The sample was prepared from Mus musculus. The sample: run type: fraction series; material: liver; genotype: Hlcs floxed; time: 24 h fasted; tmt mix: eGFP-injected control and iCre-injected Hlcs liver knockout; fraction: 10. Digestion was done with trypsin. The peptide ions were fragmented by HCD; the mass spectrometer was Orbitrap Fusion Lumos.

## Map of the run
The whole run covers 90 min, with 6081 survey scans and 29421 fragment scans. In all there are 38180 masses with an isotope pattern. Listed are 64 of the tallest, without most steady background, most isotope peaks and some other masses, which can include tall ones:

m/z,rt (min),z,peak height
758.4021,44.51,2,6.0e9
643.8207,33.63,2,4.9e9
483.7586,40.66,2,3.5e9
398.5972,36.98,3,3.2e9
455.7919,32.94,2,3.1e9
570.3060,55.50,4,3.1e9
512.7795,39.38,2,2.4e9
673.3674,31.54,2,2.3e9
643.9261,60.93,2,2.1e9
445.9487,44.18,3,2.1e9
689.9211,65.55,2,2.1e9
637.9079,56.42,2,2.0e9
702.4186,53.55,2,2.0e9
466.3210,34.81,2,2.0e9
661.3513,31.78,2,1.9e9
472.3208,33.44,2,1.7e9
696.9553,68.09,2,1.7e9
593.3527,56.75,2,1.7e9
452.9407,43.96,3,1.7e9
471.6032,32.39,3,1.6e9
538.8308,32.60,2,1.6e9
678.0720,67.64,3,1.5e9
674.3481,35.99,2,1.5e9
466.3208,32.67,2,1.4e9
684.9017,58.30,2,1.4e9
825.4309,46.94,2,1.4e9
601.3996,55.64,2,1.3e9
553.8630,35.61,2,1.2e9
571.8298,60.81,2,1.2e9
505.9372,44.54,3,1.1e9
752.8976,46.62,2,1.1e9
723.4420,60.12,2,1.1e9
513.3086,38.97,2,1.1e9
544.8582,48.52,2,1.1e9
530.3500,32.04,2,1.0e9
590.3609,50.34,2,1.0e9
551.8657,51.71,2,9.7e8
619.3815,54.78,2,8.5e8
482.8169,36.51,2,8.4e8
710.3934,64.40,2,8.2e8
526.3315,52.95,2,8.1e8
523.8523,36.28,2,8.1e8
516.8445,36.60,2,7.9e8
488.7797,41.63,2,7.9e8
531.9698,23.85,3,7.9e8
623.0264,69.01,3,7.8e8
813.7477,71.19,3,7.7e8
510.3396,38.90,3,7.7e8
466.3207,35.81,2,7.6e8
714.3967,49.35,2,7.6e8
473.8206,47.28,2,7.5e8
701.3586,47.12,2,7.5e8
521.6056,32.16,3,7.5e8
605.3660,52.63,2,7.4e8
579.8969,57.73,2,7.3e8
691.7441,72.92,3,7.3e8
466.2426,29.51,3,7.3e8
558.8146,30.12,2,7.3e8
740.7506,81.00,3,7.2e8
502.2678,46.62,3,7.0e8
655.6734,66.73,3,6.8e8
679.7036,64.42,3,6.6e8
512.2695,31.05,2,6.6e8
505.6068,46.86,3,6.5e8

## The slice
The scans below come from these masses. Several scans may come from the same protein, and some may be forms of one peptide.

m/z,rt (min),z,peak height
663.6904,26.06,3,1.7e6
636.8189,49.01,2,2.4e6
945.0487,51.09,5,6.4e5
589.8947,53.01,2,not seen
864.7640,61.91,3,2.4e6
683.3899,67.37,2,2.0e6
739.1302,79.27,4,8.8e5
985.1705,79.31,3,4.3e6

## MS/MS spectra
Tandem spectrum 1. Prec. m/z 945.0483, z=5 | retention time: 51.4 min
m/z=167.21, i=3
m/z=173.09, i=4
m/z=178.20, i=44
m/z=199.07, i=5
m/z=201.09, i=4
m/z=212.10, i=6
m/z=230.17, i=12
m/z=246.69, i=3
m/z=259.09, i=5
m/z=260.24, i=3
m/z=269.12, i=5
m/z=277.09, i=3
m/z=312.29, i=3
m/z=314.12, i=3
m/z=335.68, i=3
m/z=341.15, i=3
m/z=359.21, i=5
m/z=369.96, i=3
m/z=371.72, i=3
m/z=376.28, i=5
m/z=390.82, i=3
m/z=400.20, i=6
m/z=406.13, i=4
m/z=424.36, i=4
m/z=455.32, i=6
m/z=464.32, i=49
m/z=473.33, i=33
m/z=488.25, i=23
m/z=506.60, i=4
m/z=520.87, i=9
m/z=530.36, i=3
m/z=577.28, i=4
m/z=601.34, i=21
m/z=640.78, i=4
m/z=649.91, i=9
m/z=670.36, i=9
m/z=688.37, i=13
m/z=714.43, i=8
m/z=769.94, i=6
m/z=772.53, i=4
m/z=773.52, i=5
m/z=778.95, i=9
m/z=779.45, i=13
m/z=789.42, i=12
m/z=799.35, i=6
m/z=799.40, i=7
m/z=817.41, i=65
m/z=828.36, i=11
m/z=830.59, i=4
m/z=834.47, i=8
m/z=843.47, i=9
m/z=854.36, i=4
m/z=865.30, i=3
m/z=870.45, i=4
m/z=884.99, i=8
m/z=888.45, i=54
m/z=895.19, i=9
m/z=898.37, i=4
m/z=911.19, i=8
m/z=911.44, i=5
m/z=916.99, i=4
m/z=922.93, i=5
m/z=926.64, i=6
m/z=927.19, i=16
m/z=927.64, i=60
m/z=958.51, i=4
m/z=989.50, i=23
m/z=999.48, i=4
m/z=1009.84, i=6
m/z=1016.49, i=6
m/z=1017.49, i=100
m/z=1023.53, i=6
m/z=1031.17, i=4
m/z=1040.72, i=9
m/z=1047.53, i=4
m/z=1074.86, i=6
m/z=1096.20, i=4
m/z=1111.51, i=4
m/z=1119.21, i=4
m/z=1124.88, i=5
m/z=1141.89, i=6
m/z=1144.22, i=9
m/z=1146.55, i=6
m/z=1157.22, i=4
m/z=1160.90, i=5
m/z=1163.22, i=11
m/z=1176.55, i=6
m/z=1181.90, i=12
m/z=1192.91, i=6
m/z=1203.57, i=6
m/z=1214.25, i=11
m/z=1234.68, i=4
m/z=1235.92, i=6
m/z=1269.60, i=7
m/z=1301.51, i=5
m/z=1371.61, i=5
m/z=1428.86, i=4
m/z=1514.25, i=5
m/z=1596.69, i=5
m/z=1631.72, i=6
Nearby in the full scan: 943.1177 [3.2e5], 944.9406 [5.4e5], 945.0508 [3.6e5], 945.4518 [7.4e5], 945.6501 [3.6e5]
Assignments:
- 173.09: int. EA-CO
- 201.09: int. EA
- 212.10: int. PGG
- 230.17: tag ion
- 259.09: int. EE
- 269.12: int. PGGG
- 277.09: int. EM[+15.9949]
- 341.15: int. EPGG
- 359.21: b1
- 376.28: y1
- 406.13: int. M[+15.9949]EE
- 455.32: y2-H2O
- 464.32: y4 2+
- 473.33: y2
- 488.25: b2
- 520.87: y5 2+
- 601.34: b3
- 649.91: y7 2+
- 670.36: b4-H2O
- 688.37: b4
- 714.43: y8 2+
- 769.94: y9-H2O 2+
- 778.95: y9 2+
- 779.45: y9 2+ isotope
- 789.42: a5
- 799.40: b5-H2O
- 817.41: b5
- 830.59: y3
- 834.47: y10-H2O 2+
- 843.47: y10 2+
- 870.45: b6-H2O
- 884.99: y11-CH4SO 2+
- 888.45: b6
- 916.99: y11 2+
- 922.93: b17 2+
- 927.64: y4
- 989.50: a7
- 999.48: b7-H2O
- 1017.49: b7
- 1040.72: y5
- 1371.61: b25 2+
- 1631.72: b15
Peptide: [+229.1629]-EEISEAEPGGGSSGDGRPPEESTQEM[+15.9949]M[+15.9949]EEEEEIPK[+229.1629]PK[+229.1629] - confident

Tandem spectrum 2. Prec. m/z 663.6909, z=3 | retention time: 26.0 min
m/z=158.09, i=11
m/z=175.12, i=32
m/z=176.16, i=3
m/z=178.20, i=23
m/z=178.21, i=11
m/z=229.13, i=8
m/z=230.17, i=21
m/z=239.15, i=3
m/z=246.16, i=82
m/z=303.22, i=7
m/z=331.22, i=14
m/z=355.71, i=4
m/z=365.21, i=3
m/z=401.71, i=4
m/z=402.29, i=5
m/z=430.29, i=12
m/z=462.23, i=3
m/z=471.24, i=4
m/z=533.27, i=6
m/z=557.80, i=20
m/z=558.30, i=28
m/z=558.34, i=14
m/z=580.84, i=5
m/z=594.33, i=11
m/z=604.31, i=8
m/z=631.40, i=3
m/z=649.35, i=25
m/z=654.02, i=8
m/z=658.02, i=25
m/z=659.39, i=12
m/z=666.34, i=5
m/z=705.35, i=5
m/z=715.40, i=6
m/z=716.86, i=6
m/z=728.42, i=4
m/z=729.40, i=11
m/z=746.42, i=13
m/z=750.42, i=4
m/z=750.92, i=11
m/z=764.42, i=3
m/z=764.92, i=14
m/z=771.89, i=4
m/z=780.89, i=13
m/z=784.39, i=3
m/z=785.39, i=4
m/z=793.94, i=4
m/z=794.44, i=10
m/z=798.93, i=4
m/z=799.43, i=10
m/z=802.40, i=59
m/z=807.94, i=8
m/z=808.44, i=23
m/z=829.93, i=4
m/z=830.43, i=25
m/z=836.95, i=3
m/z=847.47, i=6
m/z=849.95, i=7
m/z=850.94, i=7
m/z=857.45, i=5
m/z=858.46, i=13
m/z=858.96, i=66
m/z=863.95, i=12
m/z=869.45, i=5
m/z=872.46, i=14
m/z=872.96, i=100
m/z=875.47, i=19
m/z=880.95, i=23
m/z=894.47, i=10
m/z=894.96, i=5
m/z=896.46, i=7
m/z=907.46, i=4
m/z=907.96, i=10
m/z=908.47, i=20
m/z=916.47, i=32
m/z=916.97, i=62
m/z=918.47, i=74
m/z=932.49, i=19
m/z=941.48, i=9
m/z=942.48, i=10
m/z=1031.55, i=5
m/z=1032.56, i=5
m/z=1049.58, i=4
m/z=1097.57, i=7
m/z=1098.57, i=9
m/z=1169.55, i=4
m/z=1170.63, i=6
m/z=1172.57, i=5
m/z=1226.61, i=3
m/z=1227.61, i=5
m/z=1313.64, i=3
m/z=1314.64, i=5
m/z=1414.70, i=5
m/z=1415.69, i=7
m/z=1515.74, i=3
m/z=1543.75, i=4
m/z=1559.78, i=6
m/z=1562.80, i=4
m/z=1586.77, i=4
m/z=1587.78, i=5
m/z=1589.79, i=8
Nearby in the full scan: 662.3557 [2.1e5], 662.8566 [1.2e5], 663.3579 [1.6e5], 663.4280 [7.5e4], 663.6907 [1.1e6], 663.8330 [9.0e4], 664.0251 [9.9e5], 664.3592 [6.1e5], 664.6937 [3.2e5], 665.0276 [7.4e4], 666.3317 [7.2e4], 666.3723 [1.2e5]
Assignments:
- 158.09: y1-NH3
- 175.12: y1
- 229.13: y2-NH3
- 230.17: tag ion
- 246.16: y2
- 303.22: a1
- 331.22: b1
- 401.71: y8 2+
- 402.29: a2
- 430.29: b2
- 462.23: y4
- 471.24: y9-NH3 2+
- 533.27: y5
- 557.80: y11 2+
- 558.34: b3
- 594.33: b9 2+
- 604.31: y6
- 631.40: a4
- 658.02: prec-NH3 3+
- 659.39: b4
- 705.35: y7
- 728.42: b5-H2O
- 729.40: b5-NH3
- 746.42: b5
- 764.42: b13 2+
- 784.39: y8-H2O
- 785.39: y8-NH3
- 798.93: b14-H2O 2+
- 802.40: y8
- 807.94: b14 2+
- 829.93: y16 2+
- 847.47: a6
- 857.45: b6-H2O
- 863.95: b15-NH3 2+
- 872.46: b15 2+
- 875.47: b6
- 932.49: b7
- 941.48: y9-NH3
- 942.48: y9-NH3 isotope
- 1031.55: b8
- 1032.56: b8 isotope
- 1097.57: y11-NH3
- 1098.57: y11-NH3 isotope
- 1170.63: b9-NH3
- 1226.61: y12-NH3
- 1313.64: y13-NH3
- 1414.70: y14-NH3
- 1415.69: y14-NH3 isotope
- 1559.78: y15
Peptide: [+229.1629]-TVQTSEGVRPTAASEAR - confident

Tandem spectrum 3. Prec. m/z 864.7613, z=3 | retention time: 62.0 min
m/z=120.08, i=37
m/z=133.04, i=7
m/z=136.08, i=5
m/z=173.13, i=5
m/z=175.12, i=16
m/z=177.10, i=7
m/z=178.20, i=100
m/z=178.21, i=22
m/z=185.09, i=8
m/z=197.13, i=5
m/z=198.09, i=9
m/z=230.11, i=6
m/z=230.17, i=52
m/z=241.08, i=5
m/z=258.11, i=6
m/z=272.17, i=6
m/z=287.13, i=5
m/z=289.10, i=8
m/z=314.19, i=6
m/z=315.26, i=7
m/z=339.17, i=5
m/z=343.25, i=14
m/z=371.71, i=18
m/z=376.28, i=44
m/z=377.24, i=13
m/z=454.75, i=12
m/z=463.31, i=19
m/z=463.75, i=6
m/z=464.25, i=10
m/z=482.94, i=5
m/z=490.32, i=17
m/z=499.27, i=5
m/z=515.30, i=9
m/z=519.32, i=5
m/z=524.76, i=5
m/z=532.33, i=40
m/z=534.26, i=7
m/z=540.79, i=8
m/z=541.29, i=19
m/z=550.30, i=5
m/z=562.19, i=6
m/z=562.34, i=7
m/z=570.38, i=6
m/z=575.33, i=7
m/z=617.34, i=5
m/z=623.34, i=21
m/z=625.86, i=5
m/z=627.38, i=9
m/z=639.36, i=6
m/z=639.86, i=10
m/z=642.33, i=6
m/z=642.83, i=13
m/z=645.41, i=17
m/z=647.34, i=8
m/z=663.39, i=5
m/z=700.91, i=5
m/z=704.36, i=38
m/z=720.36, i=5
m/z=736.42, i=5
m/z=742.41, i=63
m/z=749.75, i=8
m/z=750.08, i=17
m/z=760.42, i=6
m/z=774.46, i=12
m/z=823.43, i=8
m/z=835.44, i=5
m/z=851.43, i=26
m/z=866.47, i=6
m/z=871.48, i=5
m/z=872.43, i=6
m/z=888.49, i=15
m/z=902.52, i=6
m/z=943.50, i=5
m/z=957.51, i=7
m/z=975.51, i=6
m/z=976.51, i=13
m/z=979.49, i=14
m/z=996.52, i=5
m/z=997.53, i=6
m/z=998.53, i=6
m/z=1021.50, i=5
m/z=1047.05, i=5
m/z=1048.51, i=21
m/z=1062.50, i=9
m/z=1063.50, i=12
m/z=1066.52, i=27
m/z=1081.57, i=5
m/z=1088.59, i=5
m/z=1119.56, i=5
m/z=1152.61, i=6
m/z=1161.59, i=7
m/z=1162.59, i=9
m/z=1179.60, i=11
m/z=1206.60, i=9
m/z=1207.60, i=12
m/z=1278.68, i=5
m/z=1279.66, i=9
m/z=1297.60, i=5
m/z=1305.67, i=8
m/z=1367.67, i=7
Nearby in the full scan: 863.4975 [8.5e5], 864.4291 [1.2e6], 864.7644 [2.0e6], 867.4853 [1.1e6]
Assignments: no assignments
Peptide: unassigned

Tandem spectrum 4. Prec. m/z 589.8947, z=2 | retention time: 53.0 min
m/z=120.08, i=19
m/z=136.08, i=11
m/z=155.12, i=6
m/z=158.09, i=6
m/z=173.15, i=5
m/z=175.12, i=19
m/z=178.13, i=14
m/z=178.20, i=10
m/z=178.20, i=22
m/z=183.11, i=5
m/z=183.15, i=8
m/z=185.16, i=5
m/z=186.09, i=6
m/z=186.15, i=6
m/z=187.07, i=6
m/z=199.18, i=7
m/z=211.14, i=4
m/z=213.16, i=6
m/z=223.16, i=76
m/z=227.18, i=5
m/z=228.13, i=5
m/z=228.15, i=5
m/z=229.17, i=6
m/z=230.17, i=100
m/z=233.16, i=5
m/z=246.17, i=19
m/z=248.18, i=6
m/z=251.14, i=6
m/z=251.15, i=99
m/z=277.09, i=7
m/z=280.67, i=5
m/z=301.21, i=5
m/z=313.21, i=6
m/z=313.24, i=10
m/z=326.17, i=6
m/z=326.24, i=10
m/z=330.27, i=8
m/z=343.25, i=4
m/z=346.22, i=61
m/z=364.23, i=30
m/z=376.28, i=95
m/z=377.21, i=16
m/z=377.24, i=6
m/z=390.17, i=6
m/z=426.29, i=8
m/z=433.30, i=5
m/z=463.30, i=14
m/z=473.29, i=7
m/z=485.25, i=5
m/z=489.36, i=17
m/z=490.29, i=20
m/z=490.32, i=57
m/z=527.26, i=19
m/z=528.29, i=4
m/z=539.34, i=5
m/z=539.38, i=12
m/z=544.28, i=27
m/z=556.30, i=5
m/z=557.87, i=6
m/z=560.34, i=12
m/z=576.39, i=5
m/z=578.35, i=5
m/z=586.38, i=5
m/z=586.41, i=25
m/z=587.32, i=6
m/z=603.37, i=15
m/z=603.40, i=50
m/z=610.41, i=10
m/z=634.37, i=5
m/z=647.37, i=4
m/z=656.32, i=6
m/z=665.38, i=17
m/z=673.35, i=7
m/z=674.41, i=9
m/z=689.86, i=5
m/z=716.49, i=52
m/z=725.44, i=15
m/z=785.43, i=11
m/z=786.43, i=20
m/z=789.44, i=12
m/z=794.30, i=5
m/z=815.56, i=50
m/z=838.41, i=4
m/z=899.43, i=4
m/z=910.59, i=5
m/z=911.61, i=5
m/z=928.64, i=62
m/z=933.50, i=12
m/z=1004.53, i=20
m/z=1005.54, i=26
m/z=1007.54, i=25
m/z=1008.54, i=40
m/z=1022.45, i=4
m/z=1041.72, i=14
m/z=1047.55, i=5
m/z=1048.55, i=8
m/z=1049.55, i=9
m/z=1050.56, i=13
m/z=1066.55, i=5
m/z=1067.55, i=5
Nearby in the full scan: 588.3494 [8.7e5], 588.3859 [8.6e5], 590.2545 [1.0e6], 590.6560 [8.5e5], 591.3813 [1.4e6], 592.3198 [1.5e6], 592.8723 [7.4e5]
Assignments:
- 185.16: int. IV-CO
- 199.18: int. LI-CO
- 213.16: int. IV
- 223.16: a2
- 227.18: int. LI
- 228.13: int. IN
- 230.17: tag ion
- 251.15: b2
- 326.24: int. LIV
- 346.22: b3-H2O
- 364.23: b3
- 376.28: y1
- 463.30: b4
- 473.29: y2-NH3
- 490.32: y2
- 576.39: b5
- 586.38: y3-NH3
- 603.40: y3
- 716.49: y4
- 815.56: y5
- 911.61: y6-NH3
- 928.64: y6
- 1041.72: y7
Peptide: HLIVLINK[+229.1629] - confident

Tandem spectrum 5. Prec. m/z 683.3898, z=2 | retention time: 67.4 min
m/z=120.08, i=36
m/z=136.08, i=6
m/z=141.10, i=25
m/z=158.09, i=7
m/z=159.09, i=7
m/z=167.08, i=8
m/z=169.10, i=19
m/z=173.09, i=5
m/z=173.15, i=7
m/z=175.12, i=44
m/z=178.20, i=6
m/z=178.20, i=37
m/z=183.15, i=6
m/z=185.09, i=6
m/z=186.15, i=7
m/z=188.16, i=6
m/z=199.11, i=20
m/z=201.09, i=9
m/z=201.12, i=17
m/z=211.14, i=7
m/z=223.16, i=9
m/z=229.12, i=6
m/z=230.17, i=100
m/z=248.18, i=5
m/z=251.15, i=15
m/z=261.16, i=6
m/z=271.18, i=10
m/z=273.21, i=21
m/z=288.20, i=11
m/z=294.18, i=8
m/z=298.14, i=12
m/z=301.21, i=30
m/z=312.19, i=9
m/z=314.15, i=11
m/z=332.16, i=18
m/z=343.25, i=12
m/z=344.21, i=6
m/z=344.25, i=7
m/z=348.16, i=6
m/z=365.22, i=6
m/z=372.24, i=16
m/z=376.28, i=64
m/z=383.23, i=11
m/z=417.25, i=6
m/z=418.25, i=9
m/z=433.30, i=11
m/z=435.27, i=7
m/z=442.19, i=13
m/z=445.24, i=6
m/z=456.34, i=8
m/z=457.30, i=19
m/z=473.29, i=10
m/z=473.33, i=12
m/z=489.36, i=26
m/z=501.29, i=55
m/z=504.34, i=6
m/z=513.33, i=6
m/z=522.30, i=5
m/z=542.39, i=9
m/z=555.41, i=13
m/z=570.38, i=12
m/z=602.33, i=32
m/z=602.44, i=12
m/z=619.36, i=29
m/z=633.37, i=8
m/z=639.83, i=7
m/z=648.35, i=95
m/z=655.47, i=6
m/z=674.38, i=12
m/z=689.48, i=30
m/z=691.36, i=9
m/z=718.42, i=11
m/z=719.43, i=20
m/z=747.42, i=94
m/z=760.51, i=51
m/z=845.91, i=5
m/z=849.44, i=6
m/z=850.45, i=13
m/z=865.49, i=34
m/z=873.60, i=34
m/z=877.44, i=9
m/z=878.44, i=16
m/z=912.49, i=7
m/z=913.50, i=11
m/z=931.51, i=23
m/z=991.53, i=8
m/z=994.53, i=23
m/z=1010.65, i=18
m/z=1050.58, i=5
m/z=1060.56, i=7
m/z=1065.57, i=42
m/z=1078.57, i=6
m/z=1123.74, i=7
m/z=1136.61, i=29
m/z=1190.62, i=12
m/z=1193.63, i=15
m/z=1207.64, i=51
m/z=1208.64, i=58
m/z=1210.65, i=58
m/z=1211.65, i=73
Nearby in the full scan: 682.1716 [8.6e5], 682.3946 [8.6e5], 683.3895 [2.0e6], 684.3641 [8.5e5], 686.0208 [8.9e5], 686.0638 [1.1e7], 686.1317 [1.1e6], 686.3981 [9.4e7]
Assignments:
- 120.08: Imm-F
- 158.09: y1-NH3
- 175.12: y1
- 230.17: tag ion
- 271.18: y2-NH3
- 273.21: a1
- 288.20: y2
- 301.21: b1
- 314.15: int. PSF-H2O
- 332.16: int. PSF
- 344.25: a2
- 348.16: int. AEF
- 372.24: b2
- 418.25: y3-NH3
- 435.27: y3
- 445.24: int. PSFL
- 473.29: a3
- 501.29: b3
- 522.30: y4
- 602.33: y5-NH3
- 619.36: y5
- 648.35: b4
- 674.38: prec-H2O 2+
- 718.42: y6
- 719.43: a5
- 747.42: b5
- 865.49: y7
- 913.50: b7-H2O
- 931.51: b7
- 994.53: y8
- 1050.58: a8
- 1060.56: b8-H2O
- 1065.57: y9
- 1078.57: b8
Peptide: [+229.1629]-AAEFVPSFLR - confident

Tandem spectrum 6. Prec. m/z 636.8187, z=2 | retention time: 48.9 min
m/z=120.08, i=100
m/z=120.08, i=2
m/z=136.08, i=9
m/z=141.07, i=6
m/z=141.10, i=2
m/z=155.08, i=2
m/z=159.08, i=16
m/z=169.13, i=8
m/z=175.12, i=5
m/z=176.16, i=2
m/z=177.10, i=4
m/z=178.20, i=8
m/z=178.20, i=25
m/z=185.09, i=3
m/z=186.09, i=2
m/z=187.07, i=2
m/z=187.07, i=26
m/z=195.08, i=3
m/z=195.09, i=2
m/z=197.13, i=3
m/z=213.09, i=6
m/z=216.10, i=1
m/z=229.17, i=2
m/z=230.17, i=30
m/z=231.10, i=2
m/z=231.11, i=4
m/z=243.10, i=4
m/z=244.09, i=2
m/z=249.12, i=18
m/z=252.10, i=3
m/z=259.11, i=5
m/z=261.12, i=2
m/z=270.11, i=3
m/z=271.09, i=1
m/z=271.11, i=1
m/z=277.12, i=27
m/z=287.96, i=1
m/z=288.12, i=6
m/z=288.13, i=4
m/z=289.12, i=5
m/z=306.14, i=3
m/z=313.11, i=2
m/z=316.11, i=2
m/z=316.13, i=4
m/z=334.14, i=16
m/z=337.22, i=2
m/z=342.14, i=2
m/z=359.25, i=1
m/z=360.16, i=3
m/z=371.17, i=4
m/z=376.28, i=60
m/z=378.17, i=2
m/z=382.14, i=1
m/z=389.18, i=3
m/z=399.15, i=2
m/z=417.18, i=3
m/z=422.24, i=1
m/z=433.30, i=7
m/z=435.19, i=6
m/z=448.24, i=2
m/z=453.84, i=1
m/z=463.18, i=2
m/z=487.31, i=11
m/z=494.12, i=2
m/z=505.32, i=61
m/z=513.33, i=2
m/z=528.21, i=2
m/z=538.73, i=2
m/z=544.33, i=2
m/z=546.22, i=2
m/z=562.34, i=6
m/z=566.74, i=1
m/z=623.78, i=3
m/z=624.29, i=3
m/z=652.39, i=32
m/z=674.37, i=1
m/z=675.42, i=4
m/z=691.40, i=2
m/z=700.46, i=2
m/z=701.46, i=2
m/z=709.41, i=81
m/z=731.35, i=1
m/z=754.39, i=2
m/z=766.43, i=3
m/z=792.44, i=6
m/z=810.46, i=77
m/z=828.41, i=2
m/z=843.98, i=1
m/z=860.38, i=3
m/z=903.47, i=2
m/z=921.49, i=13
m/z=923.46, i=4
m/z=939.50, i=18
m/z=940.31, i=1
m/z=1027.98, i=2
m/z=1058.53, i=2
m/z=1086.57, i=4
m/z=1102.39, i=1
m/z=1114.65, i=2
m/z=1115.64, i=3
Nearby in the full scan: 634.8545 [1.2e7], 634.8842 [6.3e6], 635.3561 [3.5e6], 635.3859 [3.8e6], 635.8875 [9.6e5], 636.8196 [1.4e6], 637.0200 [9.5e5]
Assignments:
- 120.08: Imm-F
- 159.08: a2
- 187.07: b2
- 213.09: int. ET-H2O
- 230.17: tag ion
- 231.10: int. ET
- 249.12: int. EF-CO
- 259.11: int. EF-H2O
- 270.11: int. ETG-H2O
- 277.12: int. EF
- 288.12: int. ETG
- 306.14: a3
- 316.13: b3-H2O
- 334.14: b3
- 359.25: y1-NH3
- 360.16: int. FET-H2O
- 376.28: y1
- 378.17: int. FET
- 435.19: a4
- 463.18: b4
- 487.31: y2-H2O
- 505.32: y2
- 546.22: b5-H2O
- 652.39: y3
- 691.40: y4-H2O
- 709.41: y4
- 792.44: y5-H2O
- 810.46: y5
- 921.49: y6-H2O
- 939.50: y6
- 1086.57: y7
Peptide: GEFETGFEK[+229.1629] - confident

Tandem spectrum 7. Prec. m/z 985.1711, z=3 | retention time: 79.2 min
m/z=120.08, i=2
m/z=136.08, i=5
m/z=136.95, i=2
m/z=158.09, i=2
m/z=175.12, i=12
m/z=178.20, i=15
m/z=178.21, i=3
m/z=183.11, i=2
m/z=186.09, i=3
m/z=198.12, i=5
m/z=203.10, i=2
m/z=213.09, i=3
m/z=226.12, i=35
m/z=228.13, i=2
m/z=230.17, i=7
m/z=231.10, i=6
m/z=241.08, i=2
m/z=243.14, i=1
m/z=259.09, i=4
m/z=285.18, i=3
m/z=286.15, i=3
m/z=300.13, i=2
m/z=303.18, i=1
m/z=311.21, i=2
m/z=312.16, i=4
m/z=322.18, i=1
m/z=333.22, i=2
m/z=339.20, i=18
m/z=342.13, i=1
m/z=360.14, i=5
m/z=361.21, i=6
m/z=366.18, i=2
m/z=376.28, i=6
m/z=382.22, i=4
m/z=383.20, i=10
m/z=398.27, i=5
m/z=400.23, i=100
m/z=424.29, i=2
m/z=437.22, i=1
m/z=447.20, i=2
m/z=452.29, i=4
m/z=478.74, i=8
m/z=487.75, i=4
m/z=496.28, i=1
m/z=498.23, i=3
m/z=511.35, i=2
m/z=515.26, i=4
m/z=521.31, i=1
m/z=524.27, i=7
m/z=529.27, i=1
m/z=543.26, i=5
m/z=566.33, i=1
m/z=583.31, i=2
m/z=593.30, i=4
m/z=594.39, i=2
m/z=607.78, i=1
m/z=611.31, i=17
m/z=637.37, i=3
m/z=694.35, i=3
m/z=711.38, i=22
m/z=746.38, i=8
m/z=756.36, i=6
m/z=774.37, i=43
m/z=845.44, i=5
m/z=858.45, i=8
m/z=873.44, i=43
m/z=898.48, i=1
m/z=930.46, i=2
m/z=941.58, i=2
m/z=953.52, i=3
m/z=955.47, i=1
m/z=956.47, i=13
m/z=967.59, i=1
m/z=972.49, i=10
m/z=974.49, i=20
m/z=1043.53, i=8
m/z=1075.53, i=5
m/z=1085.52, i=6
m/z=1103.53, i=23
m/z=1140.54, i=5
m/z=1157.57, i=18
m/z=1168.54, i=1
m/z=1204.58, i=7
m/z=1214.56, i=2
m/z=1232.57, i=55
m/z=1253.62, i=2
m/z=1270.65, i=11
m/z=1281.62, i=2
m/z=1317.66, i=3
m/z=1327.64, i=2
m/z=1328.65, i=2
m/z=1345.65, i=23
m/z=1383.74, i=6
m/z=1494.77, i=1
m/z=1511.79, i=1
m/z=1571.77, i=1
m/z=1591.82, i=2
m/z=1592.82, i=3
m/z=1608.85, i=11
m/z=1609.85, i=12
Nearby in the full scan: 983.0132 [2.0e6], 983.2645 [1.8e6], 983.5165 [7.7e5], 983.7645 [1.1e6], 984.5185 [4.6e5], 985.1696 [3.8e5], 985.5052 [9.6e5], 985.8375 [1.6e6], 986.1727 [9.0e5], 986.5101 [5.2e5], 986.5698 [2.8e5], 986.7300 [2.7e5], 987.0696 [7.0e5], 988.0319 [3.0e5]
Assignments:
- 120.08: Imm-F
- 136.08: Imm-Y
- 158.09: y1-NH3
- 175.12: y1
- 186.09: int. NA
- 198.12: int. PQ-CO
- 203.10: int. TE-CO
- 213.09: int. DP
- 226.12: int. PQ
- 228.13: int. IN
- 230.17: tag ion
- 231.10: int. TE
- 241.08: int. EE-H2O
- 259.09: int. EE
- 286.15: y2-NH3
- 300.13: int. NAN
- 303.18: y2
- 312.16: int. PVD
- 333.22: a1
- 339.20: int. LPQ
- 342.13: int. TEE-H2O
- 360.14: int. TEE
- 361.21: b1
- 382.22: y3-H2O
- 383.20: y3-NH3
- 400.23: y3
- 447.20: int. NANF
- 452.29: int. LPQL
- 496.28: a2
- 498.23: y4-NH3
- 515.26: y4
- 524.27: b2
- 566.33: int. PQLIN
- 583.31: a3
- 593.30: b3-H2O
- 611.31: b3
- 637.37: int. PQLINA
- 694.35: y6-NH3
- 711.38: y6
- 746.38: a4
- 756.36: b4-H2O
- 774.37: b4
- 845.44: a5
- 858.45: y7
- 873.44: b5
- 955.47: y8-NH3
- 956.47: b6-H2O
- 972.49: y8
- 974.49: b6
- 1043.53: y9
- 1075.53: a7
- 1085.52: b7-H2O
- 1103.53: b7
- 1140.54: y10-NH3
- 1157.57: y10
- 1204.58: a8
- 1214.56: b8-H2O
- 1232.57: b8
- 1253.62: y11-NH3
- 1270.65: y11
- 1317.66: a9
- 1327.64: b9-H2O
- 1328.65: b9-H2O isotope
- 1345.65: b9
- 1383.74: y12
- 1494.77: y13-NH3
- 1511.79: y13
- 1591.82: y14-NH3
- 1592.82: y14-NH3 isotope
- 1608.85: y14
- 1609.85: y14 isotope
Peptide: [+229.1629]-MYSYVTEELPQLINANFPVDPQR - confident

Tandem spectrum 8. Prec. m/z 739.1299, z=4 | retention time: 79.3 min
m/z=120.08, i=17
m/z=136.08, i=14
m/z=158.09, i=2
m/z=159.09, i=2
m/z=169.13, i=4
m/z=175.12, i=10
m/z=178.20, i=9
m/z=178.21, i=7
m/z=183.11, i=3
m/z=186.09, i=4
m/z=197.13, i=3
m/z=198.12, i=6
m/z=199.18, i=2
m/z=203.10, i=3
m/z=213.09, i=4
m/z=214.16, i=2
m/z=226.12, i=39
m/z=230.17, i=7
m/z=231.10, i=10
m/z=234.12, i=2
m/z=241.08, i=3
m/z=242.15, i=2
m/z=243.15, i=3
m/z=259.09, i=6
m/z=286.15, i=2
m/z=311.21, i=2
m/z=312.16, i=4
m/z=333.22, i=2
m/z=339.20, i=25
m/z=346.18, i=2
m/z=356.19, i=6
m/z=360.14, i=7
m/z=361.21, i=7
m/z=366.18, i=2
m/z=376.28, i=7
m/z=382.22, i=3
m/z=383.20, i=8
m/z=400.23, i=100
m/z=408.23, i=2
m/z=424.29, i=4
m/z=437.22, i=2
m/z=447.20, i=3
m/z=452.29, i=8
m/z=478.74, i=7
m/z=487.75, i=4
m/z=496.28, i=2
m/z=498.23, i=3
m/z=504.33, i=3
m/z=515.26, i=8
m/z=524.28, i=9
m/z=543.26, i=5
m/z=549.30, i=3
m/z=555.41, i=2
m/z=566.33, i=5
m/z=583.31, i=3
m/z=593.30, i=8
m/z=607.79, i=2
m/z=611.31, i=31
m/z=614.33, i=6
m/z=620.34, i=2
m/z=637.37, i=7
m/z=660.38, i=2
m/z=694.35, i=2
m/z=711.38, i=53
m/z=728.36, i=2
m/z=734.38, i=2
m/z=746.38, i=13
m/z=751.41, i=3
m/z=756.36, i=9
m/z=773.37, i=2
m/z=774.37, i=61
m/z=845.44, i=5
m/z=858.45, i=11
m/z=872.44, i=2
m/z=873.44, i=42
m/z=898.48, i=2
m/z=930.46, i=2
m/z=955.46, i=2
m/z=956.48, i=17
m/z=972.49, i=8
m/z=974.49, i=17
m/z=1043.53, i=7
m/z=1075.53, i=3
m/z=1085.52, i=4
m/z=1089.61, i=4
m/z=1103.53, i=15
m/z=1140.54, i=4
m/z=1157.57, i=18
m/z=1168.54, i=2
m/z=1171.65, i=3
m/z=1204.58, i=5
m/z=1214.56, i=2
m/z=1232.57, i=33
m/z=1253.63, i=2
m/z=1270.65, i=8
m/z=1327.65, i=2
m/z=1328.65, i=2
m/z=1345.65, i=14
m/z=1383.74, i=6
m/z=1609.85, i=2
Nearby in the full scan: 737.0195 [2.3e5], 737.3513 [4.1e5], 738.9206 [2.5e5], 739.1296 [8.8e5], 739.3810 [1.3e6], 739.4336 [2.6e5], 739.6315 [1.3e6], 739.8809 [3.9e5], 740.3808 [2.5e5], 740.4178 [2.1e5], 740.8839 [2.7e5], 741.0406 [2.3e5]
Same neutral mass as scan 7, in a different charge state and at about the same time. Recurring here: that scan's y4, y6, y7, y8, y9, y10, y11 and y12.
Assignments:
- 120.08: Imm-F
- 136.08: Imm-Y
- 158.09: y1-NH3
- 169.13: int. PV-CO
- 175.12: y1
- 186.09: int. NA
- 197.13: int. PV
- 198.12: int. PQ-CO
- 203.10: int. TE-CO
- 213.09: int. DP
- 214.16: int. QL-CO
- 226.12: int. PQ
- 230.17: tag ion
- 231.10: int. TE
- 241.08: int. EE-H2O
- 242.15: int. QL
- 259.09: int. EE
- 286.15: y2-NH3
- 312.16: int. PVD
- 333.22: a1
- 339.20: int. LPQ
- 356.19: y6 2+
- 360.14: int. TEE
- 361.21: b1
- 382.22: y3-H2O
- 383.20: y3-NH3
- 400.23: y3
- 447.20: int. NANF
- 452.29: int. LPQL
- 496.28: a2
- 498.23: y4-NH3
- 515.26: y4
- 524.28: b2
- 566.33: int. PQLIN
- 583.31: a3
- 593.30: b3-H2O
- 611.31: b3
- 614.33: y5
- 637.37: int. PQLINA
- 694.35: y6-NH3
- 711.38: y6
- 746.38: a4
- 756.36: b4-H2O
- 774.37: b4
- 845.44: a5
- 858.45: y7
- 873.44: b5
- 955.46: y8-NH3
- 956.48: b6-H2O
- 972.49: y8
- 974.49: b6
- 1043.53: y9
- 1075.53: a7
- 1085.52: b7-H2O
- 1103.53: b7
- 1140.54: y10-NH3
- 1157.57: y10
- 1204.58: a8
- 1214.56: b8-H2O
- 1232.57: b8
- 1253.63: y11-NH3
- 1270.65: y11
- 1327.65: b9-H2O
- 1328.65: b9-H2O isotope
- 1345.65: b9
- 1383.74: y12
Peptide: [+229.1629]-MYSYVTEELPQLINANFPVDPQR - confident

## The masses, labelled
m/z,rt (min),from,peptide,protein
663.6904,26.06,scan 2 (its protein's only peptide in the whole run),[+229.1629]-TVQTSEGVRPTAASEAR,Afg1l (rests on one peptide)
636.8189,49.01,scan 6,GEFETGFEK[+229.1629],Gspt1 (or a close relative)
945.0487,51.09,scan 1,[+229.1629]-EEISEAEPGGGSSGDGRPPEESTQEM[+15.9949]M[+15.9949]EEEEEIPK[+229.1629]PK[+229.1629],Gspt1
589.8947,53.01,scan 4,HLIVLINK[+229.1629],Gspt1
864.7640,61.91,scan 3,unlabelled,-
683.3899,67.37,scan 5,[+229.1629]-AAEFVPSFLR,Gspt1
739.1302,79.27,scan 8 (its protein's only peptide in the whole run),[+229.1629]-MYSYVTEELPQLINANFPVDPQR,Esd (rests on one peptide)
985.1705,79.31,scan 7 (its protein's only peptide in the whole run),[+229.1629]-MYSYVTEELPQLINANFPVDPQR,Esd (rests on one peptide)

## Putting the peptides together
- Scans 1, 4, 5 and 6: 4 peptides of Eukaryotic peptide chain release factor GTP-binding subunit ERF3A (Gspt1, Q8R050). These scans cover residues 82-91, 162-198, 325-333 and 351-358 of its 636 residues. 1 of the peptides could also come from a close relative.